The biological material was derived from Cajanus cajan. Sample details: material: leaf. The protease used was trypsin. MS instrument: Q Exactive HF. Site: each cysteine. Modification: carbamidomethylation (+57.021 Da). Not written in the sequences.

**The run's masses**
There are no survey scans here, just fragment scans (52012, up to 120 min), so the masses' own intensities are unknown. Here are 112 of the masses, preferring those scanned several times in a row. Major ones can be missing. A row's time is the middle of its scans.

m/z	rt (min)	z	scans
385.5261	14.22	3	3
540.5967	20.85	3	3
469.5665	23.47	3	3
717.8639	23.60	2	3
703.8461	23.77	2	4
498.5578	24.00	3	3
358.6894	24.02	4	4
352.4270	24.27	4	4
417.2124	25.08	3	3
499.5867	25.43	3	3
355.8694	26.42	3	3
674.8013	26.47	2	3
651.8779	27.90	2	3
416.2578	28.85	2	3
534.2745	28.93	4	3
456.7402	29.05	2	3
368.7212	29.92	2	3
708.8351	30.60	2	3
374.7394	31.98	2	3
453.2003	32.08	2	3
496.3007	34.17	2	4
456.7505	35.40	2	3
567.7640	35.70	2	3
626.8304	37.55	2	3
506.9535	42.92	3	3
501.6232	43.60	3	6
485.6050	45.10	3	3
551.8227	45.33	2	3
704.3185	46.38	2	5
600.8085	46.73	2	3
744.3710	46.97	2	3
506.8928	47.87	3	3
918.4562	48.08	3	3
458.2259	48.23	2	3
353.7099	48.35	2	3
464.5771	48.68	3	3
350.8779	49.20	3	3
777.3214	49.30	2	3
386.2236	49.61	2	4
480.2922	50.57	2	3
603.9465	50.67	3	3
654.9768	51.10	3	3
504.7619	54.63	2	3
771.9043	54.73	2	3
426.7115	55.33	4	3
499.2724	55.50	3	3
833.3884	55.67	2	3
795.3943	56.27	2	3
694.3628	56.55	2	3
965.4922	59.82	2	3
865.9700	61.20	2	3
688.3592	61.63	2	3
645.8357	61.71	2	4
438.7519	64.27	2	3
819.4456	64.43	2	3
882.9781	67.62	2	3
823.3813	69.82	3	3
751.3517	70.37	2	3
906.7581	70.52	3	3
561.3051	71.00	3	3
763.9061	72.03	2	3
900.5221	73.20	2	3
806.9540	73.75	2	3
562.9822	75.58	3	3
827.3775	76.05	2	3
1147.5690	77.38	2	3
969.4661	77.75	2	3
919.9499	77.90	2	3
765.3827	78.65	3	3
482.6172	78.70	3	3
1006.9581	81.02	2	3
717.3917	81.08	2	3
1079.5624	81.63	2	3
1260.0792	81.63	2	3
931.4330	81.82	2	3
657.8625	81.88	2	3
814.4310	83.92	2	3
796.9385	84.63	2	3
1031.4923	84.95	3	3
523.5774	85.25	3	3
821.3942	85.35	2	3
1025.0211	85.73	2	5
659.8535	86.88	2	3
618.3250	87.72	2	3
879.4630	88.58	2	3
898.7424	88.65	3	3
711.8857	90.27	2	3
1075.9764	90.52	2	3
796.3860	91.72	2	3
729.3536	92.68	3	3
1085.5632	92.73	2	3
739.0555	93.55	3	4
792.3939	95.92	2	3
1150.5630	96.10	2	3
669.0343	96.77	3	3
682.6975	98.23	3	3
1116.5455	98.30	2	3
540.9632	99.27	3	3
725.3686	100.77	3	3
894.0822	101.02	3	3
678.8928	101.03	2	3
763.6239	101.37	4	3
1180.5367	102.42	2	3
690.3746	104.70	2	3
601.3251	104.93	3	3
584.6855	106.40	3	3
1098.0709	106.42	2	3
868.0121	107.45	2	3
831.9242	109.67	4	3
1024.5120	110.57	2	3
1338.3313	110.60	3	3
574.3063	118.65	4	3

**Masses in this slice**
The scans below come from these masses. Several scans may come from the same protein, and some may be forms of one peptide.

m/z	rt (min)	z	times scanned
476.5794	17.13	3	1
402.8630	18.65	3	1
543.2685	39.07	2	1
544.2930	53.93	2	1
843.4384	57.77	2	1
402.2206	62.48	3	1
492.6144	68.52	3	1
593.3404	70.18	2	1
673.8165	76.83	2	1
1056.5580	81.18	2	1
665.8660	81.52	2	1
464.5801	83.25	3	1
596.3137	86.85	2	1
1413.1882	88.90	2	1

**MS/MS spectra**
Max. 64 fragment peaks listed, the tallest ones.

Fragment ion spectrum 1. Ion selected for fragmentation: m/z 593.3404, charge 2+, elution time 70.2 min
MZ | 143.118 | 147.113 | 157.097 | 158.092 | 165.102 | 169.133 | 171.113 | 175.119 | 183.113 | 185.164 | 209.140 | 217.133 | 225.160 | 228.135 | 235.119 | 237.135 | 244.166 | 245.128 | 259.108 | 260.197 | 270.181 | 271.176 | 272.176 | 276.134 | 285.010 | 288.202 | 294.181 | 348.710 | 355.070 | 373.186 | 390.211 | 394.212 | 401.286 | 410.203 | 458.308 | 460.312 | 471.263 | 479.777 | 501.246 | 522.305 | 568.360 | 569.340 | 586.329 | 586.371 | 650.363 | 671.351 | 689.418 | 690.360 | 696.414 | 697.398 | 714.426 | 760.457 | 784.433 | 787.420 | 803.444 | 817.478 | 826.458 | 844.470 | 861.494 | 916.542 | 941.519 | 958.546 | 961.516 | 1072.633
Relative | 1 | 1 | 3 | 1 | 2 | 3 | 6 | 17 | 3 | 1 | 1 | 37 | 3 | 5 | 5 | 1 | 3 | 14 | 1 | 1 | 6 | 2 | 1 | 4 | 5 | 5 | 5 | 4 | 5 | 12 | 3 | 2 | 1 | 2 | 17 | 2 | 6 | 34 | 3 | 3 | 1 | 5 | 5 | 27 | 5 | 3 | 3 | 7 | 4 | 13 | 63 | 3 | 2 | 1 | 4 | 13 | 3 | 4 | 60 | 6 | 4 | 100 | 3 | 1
Ion assignments:
175.119,y(1)
288.202,y(2)
401.286,y(3)
458.308,y(4)
586.371,y(5)
714.426,y(6)
861.494,y(7)
958.546,y(8)
479.777,y(8)++
228.135,b(3)
158.092,y(1)-NH3
271.176,y(2)-NH3
569.340,y(5)-NH3
697.398,y(6)-NH3
844.470,y(7)-NH3
941.519,y(8)-NH3
471.263,y(8)-NH3++
143.118,internal GL-CO
157.097,internal GV
171.113,internal GL
217.133,internal PF-CO
245.128,internal PF
276.134,internal FQ
373.186,internal PFQ
501.246,internal PFQQ
671.351,internal PFQQGL
Rank 1: AGVPFQQGLIR
Chance of being right: 99%
From: Amidophosphoribosyltransferase (KK1_021907, A0A151TMQ6)

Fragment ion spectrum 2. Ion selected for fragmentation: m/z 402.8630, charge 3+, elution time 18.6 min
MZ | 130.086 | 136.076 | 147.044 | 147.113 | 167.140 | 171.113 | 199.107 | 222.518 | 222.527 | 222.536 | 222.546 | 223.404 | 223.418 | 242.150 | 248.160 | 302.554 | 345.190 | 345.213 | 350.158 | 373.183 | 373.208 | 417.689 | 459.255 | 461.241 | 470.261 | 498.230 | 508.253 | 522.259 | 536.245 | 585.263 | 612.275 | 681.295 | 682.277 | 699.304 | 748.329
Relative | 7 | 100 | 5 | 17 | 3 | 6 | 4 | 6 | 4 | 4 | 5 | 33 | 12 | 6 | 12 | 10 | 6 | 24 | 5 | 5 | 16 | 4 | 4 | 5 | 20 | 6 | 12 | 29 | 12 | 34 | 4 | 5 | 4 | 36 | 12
Ion assignments:
147.113,y(1)
248.160,y(2)
345.213,y(3)
459.255,y(4)
522.259,y(9)++
536.245,b(4)
748.329,b(6)
130.086,y(1)-NH3
508.253,a(4)
171.113,internal PT-CO
199.107,internal PT
373.183,internal SRE
498.230,internal REPD
136.076,immonium Y
Rank 1: YSREPDNPTK
Chance of being right: 99%
From: 60S ribosomal protein L17 (KK1_019880, A0A151U8N3)

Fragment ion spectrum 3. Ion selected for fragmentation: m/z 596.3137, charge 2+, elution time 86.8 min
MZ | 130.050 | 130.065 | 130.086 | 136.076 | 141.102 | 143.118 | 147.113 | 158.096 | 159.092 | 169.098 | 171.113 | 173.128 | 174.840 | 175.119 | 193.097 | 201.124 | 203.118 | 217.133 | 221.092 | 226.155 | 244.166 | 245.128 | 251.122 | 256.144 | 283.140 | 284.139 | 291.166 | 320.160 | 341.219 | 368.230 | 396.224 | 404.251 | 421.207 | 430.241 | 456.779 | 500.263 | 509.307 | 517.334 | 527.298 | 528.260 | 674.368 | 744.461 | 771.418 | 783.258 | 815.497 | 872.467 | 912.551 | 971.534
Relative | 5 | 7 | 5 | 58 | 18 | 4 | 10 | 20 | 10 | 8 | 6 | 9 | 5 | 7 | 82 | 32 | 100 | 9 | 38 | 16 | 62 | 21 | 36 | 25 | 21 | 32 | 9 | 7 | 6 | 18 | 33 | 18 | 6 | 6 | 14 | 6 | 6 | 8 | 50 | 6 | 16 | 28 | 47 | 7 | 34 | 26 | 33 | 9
Ion assignments:
147.113,y(1)
244.166,y(2)
430.241,y(3)
527.298,y(4)
674.368,y(5)
771.418,y(6)
872.467,y(7)
971.534,y(8)
221.092,b(2)
320.160,b(3)
421.207,b(4)
130.086,y(1)-NH3
226.155,y(2)-H2O
193.097,a(2)
173.128,internal VT-CO
201.124,internal VT
217.133,internal PF-CO
245.128,internal PF
256.144,internal PW-CO
284.139,internal PW
528.260,internal PFPW
136.076,immonium Y
159.092,immonium W
Rank 1: GYVTPFPWPK
Chance of being right: 99%
From: Methyltransferase (KK1_032605, A0A151RTJ3)
Probable second peptide in the scan: FMPANLILGSK/2 at m/z 595.83, with y(3) 291.166, y(4) 404.251, y(5) 517.334, y(7) 744.461, y(8) 815.497, y(9) 912.551

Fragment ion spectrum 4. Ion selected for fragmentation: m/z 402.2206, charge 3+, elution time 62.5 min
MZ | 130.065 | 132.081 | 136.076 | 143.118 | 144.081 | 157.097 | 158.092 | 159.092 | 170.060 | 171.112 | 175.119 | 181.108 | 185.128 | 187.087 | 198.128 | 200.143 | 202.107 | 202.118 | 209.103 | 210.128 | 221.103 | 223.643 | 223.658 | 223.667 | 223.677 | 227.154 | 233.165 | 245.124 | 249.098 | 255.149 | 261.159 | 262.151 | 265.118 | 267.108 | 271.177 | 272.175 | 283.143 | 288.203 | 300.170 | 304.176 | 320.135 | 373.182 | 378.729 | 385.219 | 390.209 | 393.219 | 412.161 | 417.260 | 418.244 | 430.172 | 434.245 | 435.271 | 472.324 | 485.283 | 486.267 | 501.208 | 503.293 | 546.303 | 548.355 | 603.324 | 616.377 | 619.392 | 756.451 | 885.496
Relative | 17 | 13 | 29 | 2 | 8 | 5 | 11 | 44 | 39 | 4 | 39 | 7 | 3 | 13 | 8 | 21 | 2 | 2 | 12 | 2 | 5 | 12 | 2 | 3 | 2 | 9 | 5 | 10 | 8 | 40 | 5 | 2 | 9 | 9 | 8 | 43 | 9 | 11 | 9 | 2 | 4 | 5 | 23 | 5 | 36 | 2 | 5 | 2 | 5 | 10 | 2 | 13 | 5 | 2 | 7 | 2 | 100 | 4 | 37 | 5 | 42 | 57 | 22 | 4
Ion assignments:
175.119,y(1)
288.203,y(2)
435.271,y(3)
548.355,y(4)
619.392,y(5)
756.451,y(6)
378.729,y(6)++
885.496,y(7)
157.097,b(2)
158.092,y(1)-NH3
271.177,y(2)-NH3
417.260,y(3)-H2O
418.244,y(3)-NH3
434.245,y(7)-H2O++
412.161,internal YEH-H2O
430.172,internal YEH
501.208,internal YEHA
136.076,immonium Y
Rank 1: GVYEHAIFLR
Chance of being right: 99%
From: NADH:ubiquinone reductase (non-electrogenic) (KK1_037992, A0A151RDH0)

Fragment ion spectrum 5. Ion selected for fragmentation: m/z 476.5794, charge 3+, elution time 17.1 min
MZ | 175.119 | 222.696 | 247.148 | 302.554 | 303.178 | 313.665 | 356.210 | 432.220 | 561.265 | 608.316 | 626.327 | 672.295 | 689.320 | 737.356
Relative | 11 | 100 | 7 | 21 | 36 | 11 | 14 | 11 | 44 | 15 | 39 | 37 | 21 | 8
Ion assignments:
175.119,y(1)
303.178,y(2)
432.220,y(3)
561.265,y(4)
689.320,y(5)
626.327,b(5)
313.665,b(5)++
672.295,y(5)-NH3
247.148,b(4)-H2O++
608.316,b(5)-H2O
Rank 1: RPKEDLQEEQR
Chance of being right: 99%
From: Methyltransferase (KK1_032605, A0A151RTJ3)

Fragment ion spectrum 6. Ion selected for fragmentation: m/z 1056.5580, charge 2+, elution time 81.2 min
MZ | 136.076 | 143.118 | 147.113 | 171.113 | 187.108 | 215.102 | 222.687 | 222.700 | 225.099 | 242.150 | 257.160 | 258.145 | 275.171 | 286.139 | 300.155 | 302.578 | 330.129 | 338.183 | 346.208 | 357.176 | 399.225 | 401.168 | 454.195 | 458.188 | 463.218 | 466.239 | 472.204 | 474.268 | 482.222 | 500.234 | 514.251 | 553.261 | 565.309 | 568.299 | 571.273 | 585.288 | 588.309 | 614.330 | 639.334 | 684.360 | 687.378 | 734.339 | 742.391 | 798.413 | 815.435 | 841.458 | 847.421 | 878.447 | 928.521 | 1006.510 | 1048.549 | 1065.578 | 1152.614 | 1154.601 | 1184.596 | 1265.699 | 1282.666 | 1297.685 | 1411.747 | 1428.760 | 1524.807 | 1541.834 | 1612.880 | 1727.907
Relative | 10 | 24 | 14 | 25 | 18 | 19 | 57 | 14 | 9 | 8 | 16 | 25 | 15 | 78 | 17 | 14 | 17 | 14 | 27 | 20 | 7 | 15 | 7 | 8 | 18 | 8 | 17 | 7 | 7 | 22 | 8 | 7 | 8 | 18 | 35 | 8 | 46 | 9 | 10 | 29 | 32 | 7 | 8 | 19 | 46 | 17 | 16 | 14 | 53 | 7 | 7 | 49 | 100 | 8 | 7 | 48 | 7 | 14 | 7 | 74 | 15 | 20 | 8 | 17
Ion assignments:
147.113,y(1)
275.171,y(2)
346.208,y(3)
474.268,y(4)
588.309,y(5)
687.378,y(6)
815.435,y(7)
928.521,y(8)
1065.578,y(9)
1152.614,y(10)
1265.699,y(11)
1428.760,y(12)
1541.834,y(13)
1612.880,y(14)
1727.907,y(15)
171.113,b(2)
286.139,b(3)
500.234,b(5)
571.273,b(6)
684.360,b(7)
847.421,b(8)
1184.596,b(11)
1297.685,b(12)
1524.807,b(14)
257.160,y(2)-H2O
798.413,y(7)-NH3
1048.549,y(9)-NH3
568.299,y(10)-NH3++
482.222,b(5)-H2O
553.261,b(6)-H2O
143.118,a(2)
258.145,a(3)
187.108,internal DV-CO
215.102,internal DV
225.099,internal SH
242.150,internal IQ
300.155,internal DAL
330.129,internal DVD
338.183,internal ISH
399.225,internal VDAL
401.168,internal DVDA
463.218,internal DALY
466.239,internal SHIQ
136.076,immonium Y
Rank 1: GLDVDALYISHIQVNQAQK
Chance of being right: 99%
From: 60S ribosomal protein L17 (KK1_019880, A0A151U8N3)

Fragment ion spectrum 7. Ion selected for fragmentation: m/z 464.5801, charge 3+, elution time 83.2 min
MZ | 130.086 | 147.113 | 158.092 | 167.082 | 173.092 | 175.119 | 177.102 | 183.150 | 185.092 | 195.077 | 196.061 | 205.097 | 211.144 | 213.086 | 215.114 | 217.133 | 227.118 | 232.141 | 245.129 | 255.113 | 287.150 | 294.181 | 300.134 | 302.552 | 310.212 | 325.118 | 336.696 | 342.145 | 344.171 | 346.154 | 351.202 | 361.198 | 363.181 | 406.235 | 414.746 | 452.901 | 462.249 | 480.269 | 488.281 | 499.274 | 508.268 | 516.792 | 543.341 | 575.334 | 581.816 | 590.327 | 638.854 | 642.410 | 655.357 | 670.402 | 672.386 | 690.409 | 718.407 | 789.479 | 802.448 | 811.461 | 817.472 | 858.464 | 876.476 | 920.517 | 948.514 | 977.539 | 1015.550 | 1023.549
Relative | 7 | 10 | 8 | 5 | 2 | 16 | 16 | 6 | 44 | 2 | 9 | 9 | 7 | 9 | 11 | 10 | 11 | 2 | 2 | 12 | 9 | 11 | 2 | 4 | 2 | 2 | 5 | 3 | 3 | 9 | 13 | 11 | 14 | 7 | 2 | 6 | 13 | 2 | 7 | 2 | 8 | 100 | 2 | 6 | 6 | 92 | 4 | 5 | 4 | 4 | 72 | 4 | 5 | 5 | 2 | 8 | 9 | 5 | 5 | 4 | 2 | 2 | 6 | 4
Ion assignments:
175.119,y(1)
232.141,y(2)
363.181,y(3)
462.249,y(4)
575.334,y(5)
672.386,y(6)
336.696,y(6)++
414.746,y(7)++
488.281,y(8)++
516.792,y(9)++
590.327,y(10)++
638.854,y(11)++
213.086,b(2)
158.092,y(1)-NH3
215.114,y(2)-NH3
346.154,y(3)-NH3
655.357,y(6)-NH3
811.461,y(7)-NH3
406.235,y(7)-NH3++
1015.550,y(9)-NH3
581.816,y(10)-NH3++
195.077,b(2)-H2O
342.145,b(3)-H2O
185.092,a(2)
177.102,internal FG-CO
183.150,internal PL-CO
205.097,internal FG
211.144,internal PL
217.133,internal PF-CO
245.129,internal PF
310.212,internal PLV
361.198,internal GFR
508.268,internal FGFR
Rank 1: DPFGFRPLVMGR
Chance of being right: 99%
From: Amidophosphoribosyltransferase (KK1_021907, A0A151TMQ6)

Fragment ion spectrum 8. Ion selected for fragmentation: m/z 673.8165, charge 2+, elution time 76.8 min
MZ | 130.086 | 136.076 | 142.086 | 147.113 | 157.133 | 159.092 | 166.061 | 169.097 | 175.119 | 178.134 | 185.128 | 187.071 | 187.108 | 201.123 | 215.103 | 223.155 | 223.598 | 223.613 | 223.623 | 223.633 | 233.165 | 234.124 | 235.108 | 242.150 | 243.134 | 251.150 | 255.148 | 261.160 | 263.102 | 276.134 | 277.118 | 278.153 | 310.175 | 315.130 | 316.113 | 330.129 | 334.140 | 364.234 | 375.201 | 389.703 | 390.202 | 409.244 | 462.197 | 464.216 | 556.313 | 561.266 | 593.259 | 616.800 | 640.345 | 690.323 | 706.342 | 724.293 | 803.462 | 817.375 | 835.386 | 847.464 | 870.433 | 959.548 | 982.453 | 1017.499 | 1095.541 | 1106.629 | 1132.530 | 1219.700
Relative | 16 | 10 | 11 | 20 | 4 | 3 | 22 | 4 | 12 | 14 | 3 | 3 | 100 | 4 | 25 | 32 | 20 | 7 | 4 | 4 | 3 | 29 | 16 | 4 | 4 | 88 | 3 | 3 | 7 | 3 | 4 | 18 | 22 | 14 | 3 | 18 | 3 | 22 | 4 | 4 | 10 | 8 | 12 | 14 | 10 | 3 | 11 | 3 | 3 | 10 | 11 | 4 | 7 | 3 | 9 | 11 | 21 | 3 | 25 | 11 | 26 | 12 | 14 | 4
Ion assignments:
147.113,y(1)
310.175,y(2)
409.244,y(3)
556.313,y(4)
870.433,y(7)
1017.499,y(8)
1132.530,y(9)
215.103,b(2)
330.129,b(3)
130.086,y(1)-NH3
187.108,a(2)
315.130,internal GEQ
334.140,internal FGE
375.201,internal QFV
462.197,internal FGEQ
136.076,immonium Y
Rank 1: DVDFGEQFVYK
Chance of being right: 99%
From: NADH:ubiquinone reductase (non-electrogenic) (KK1_037992, A0A151RDH0)
Probable second peptide in the scan: LHLFELEGEMK/2 at m/z 673.35, with b(2) 251.150, y(2) 278.153, b(3) 364.234, y(4) 464.216, y(5) 593.259, b(5) 640.345, y(6) 706.342, y(7) 835.386, y(8) 982.453, y(9) 1095.541

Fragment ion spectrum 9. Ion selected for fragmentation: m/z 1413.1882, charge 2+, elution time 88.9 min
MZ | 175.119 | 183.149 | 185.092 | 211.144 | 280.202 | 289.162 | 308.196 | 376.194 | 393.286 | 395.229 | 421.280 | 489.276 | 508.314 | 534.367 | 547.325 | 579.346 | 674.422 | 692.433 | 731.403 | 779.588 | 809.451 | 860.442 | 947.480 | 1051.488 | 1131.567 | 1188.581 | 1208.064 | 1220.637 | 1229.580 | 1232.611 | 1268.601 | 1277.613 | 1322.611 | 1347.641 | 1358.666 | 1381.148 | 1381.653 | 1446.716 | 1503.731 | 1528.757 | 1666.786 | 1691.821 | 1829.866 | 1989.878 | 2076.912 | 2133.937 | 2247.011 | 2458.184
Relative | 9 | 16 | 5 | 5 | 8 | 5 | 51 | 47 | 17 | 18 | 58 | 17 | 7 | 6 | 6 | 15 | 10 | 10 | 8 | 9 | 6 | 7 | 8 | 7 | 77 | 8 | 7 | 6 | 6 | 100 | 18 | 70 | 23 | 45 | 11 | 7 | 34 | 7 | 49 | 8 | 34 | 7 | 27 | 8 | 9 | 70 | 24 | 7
Ion assignments:
175.119,y(1)
289.162,y(2)
376.194,y(3)
489.276,y(4)
731.403,y(6)
860.442,y(7)
947.480,y(8)
1131.567,y(10)
1232.611,y(11)
1347.641,y(12)
1446.716,y(13)
1503.731,y(14)
1666.786,y(15)
1829.866,y(16)
1989.878,y(17)
2076.912,y(18)
2133.937,y(19)
2247.011,y(20)
1277.613,y(23)++
579.346,b(6)
692.433,b(7)
1268.601,y(23)-H2O++
674.422,b(7)-H2O
183.149,internal PI-CO
185.092,internal SP
211.144,internal PI
308.196,internal PPI
395.229,internal SPPI
421.280,internal PPII
Rank 1: IASPPIIGSCYYGVDTPSSEELISNR
Chance of being right: 99%
From: Amidophosphoribosyltransferase (KK1_021907, A0A151TMQ6)

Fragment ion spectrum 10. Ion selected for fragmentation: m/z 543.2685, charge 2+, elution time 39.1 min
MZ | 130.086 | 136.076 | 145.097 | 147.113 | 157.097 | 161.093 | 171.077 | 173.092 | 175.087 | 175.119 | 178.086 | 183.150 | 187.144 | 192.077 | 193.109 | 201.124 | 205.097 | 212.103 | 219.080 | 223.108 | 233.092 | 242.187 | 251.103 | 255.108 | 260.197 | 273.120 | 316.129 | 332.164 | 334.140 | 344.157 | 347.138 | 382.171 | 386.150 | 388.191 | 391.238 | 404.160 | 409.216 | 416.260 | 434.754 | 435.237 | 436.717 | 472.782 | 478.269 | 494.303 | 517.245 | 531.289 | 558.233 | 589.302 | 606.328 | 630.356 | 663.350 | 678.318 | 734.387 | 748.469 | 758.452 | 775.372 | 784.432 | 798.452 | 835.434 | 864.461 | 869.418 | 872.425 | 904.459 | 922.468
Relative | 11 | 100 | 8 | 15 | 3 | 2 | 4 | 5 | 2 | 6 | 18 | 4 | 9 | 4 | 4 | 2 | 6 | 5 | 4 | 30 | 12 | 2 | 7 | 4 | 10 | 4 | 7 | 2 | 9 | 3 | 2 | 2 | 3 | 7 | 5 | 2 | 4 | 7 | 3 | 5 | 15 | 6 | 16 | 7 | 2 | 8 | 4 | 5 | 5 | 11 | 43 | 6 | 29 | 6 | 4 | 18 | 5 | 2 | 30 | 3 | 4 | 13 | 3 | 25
Ion assignments:
147.113,y(1)
260.197,y(2)
391.238,y(3)
478.269,y(4)
606.328,y(5)
663.350,y(6)
734.387,y(7)
835.434,y(8)
922.468,y(9)
251.103,b(2)
130.086,y(1)-NH3
242.187,y(2)-H2O
589.302,y(5)-NH3
409.216,y(8)-H2O++
904.459,y(9)-H2O
233.092,b(2)-H2O
334.140,b(3)-H2O
223.108,a(2)
145.097,internal TA-CO
173.092,internal TA
219.080,internal SM
255.108,internal GQS-H2O
273.120,internal GQS
332.164,internal SML
344.157,internal AGQS
347.138,internal QSM
404.160,internal GQSM
136.076,immonium Y
Rank 1: YSTAGQSMLK
Chance of being right: 99%
From: Amidophosphoribosyltransferase (KK1_021907, A0A151TMQ6)

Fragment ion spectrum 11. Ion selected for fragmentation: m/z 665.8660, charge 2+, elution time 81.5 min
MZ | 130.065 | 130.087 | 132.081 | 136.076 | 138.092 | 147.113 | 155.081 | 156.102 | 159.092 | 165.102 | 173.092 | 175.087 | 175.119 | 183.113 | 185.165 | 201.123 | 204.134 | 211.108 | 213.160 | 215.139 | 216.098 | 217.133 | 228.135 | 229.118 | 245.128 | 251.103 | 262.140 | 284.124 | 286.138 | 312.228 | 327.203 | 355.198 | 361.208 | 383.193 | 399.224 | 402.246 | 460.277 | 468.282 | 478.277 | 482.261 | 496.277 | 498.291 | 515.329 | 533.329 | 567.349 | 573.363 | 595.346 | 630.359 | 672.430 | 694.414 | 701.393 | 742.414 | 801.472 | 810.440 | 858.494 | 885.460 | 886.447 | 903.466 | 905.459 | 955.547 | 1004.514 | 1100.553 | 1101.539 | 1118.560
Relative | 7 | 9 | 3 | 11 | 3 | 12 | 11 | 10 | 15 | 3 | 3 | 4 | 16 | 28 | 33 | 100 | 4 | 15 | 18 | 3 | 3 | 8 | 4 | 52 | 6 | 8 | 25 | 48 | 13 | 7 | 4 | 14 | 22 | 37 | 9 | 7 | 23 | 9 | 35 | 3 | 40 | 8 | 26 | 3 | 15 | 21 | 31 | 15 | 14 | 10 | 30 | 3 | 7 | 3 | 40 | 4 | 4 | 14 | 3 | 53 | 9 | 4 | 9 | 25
Ion assignments:
147.113,y(1)
262.140,y(2)
361.208,y(3)
460.277,y(4)
573.363,y(5)
672.430,y(6)
801.472,y(7)
858.494,y(8)
955.547,y(9)
478.277,y(9)++
229.118,b(2)
130.087,y(1)-NH3
211.108,b(2)-H2O
201.123,a(2)
155.081,internal PG
185.165,internal VL-CO
213.160,internal VL
217.133,internal FP-CO
245.128,internal FP
284.124,internal PGE
286.138,internal GEV
312.228,internal VLV
383.193,internal PGEV
399.224,internal GEVL
496.277,internal PGEVL
595.346,internal PGEVLV
Rank 1: EVFPGEVLVVDK
Chance of being right: 99%
From: Amidophosphoribosyltransferase (KK1_021907, A0A151TMQ6)

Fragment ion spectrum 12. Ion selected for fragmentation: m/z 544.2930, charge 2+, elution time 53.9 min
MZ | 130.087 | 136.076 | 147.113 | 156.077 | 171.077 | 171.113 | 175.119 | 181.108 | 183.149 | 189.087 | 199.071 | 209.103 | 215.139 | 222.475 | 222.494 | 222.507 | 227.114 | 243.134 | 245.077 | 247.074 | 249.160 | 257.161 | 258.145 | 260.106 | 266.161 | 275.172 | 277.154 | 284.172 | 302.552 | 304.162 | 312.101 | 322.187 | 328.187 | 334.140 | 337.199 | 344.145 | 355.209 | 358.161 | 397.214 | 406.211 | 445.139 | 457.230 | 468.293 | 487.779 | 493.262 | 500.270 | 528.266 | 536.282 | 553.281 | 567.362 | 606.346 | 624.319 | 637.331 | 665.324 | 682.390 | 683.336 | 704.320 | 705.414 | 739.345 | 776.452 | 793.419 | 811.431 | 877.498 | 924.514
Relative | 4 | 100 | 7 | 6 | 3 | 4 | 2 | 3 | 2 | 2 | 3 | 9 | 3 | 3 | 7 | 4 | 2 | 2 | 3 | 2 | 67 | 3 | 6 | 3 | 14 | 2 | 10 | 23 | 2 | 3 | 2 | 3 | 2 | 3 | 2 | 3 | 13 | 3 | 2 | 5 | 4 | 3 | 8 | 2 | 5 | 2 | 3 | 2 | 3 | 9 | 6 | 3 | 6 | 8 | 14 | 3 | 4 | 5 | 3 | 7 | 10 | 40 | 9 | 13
Ion assignments:
147.113,y(1)
284.172,y(2)
355.209,y(3)
468.293,y(4)
567.362,y(5)
682.390,y(6)
811.431,y(7)
924.514,y(8)
277.154,b(2)
130.087,y(1)-NH3
266.161,y(2)-H2O
337.199,y(3)-H2O
793.419,y(7)-H2O
397.214,y(7)-H2O++
249.160,a(2)
181.108,internal AH-CO
209.103,internal AH
215.139,internal LE-CO
243.134,internal LE
245.077,internal ED
322.187,internal LAH
328.187,internal DVL
344.145,internal EDV
358.161,internal LED
457.230,internal LEDV
136.076,immonium Y
Rank 1: YLEDVLAHK
Chance of being right: 99%
From: 60S ribosomal protein L17 (KK1_019880, A0A151U8N3)
Probable second peptide in the scan: LPTAVLSTSAK/2 at m/z 544.32, with y(5) 493.262, y(6) 606.346, y(7) 705.414, y(8) 776.452, y(9) 877.498

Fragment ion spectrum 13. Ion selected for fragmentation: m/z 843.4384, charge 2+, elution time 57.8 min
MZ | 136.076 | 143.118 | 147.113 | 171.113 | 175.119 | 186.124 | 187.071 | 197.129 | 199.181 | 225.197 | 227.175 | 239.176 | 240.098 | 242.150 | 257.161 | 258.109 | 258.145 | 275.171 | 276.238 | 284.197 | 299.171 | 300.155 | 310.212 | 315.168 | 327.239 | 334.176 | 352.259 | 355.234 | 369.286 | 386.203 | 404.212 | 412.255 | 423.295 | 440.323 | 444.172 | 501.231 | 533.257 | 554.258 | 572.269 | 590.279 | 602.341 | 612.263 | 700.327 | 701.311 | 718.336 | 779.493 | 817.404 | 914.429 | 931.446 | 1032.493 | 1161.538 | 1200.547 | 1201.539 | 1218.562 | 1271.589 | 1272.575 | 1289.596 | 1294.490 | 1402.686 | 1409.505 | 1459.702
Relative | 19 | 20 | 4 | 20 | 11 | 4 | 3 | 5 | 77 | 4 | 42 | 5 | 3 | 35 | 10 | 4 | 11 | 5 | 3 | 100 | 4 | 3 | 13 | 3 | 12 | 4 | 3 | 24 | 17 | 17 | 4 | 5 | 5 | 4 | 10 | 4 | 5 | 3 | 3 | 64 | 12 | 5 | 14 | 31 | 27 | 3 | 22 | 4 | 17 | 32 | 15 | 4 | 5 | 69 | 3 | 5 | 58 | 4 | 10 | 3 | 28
Ion assignments: none made
Rank 1: unassigned

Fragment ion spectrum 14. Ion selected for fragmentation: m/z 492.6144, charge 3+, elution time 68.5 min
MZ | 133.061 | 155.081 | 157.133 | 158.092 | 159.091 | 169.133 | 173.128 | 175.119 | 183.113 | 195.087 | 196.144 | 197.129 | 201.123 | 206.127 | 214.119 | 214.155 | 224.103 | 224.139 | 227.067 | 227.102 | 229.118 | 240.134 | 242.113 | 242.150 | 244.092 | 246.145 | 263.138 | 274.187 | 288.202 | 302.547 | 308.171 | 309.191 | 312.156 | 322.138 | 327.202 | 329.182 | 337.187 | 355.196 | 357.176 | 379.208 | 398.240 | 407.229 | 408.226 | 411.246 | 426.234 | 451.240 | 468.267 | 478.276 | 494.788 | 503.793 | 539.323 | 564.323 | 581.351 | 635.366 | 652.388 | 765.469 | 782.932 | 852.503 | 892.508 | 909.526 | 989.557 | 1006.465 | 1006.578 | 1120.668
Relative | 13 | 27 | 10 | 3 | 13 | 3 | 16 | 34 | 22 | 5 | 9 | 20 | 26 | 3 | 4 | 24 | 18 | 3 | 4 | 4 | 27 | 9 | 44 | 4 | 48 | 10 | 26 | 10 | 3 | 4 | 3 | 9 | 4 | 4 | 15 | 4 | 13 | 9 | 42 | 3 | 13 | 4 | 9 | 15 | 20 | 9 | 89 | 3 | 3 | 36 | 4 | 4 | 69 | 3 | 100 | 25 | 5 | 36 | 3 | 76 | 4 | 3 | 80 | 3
Ion assignments:
175.119,y(1)
274.187,y(2)
411.246,y(3)
206.127,y(3)++
468.267,y(4)
581.351,y(5)
652.388,y(6)
765.469,y(7)
852.503,y(8)
909.526,y(9)
1006.578,y(10)
503.793,y(10)++
229.118,b(2)
357.176,b(3)
158.092,y(1)-NH3
451.240,y(4)-NH3
564.323,y(5)-NH3
635.366,y(6)-NH3
989.557,y(10)-NH3
494.788,y(10)-H2O++
201.123,a(2)
329.182,a(3)
155.081,internal PG
195.087,internal GH
214.155,internal QL-CO
224.103,internal PGS-H2O
242.113,internal PGS
242.150,internal QL
244.092,internal DQ
308.171,internal IGH
355.196,internal LPGS
379.208,internal AIGH
426.234,internal PGSLA
Rank 1: LDQLPGSLAIGHVR
Chance of being right: 99%
From: Amidophosphoribosyltransferase (KK1_021907, A0A151TMQ6)

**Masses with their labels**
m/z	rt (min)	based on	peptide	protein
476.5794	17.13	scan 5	RPKEDLQEEQR	Methyltransferase (A0A151RTJ3)
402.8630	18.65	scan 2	YSREPDNPTK	60S ribosomal protein L17 (A0A151U8N3)
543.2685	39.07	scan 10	YSTAGQSMLK	Amidophosphoribosyltransferase (A0A151TMQ6)
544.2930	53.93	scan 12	YLEDVLAHK	60S ribosomal protein L17 (A0A151U8N3)
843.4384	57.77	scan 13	unassigned	-
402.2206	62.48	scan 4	GVYEHAIFLR	NADH:ubiquinone reductase (non-electrogenic) (A0A151RDH0)
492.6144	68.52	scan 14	LDQLPGSLAIGHVR	Amidophosphoribosyltransferase (A0A151TMQ6)
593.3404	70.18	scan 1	AGVPFQQGLIR	Amidophosphoribosyltransferase (A0A151TMQ6)
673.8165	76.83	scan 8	DVDFGEQFVYK	NADH:ubiquinone reductase (non-electrogenic) (A0A151RDH0)
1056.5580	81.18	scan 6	GLDVDALYISHIQVNQAQK	60S ribosomal protein L17 (A0A151U8N3)
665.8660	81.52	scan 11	EVFPGEVLVVDK	Amidophosphoribosyltransferase (A0A151TMQ6)
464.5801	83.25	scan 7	DPFGFRPLVMGR	Amidophosphoribosyltransferase (A0A151TMQ6)
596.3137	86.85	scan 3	GYVTPFPWPK	Methyltransferase (A0A151RTJ3)
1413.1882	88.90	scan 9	IASPPIIGSCYYGVDTPSSEELISNR	Amidophosphoribosyltransferase (A0A151TMQ6)

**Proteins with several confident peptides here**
- Scans 1, 7, 9, 10, 11 and 14: 6 peptides of Amidophosphoribosyltransferase (KK1_021907, A0A151TMQ6). These scans cover residues 124-147, 237-248, 273-284, 360-370 and 403-428 of its 515 residues.
- Scans 2, 6 and 12: 3 peptides of 60S ribosomal protein L17 (KK1_019880, A0A151U8N3). These scans cover residues 5-14, 48-56 and 108-126 of its 217 residues.
- Scans 3 and 5: 2 peptides of Methyltransferase (KK1_032605, A0A151RTJ3). These scans cover residues 134-143 and 321-331 of its 610 residues.
- Scans 4 and 8: 2 peptides of NADH:ubiquinone reductase (non-electrogenic) (KK1_037992, A0A151RDH0). These scans cover residues 44-53 and 273-283 of its 354 residues.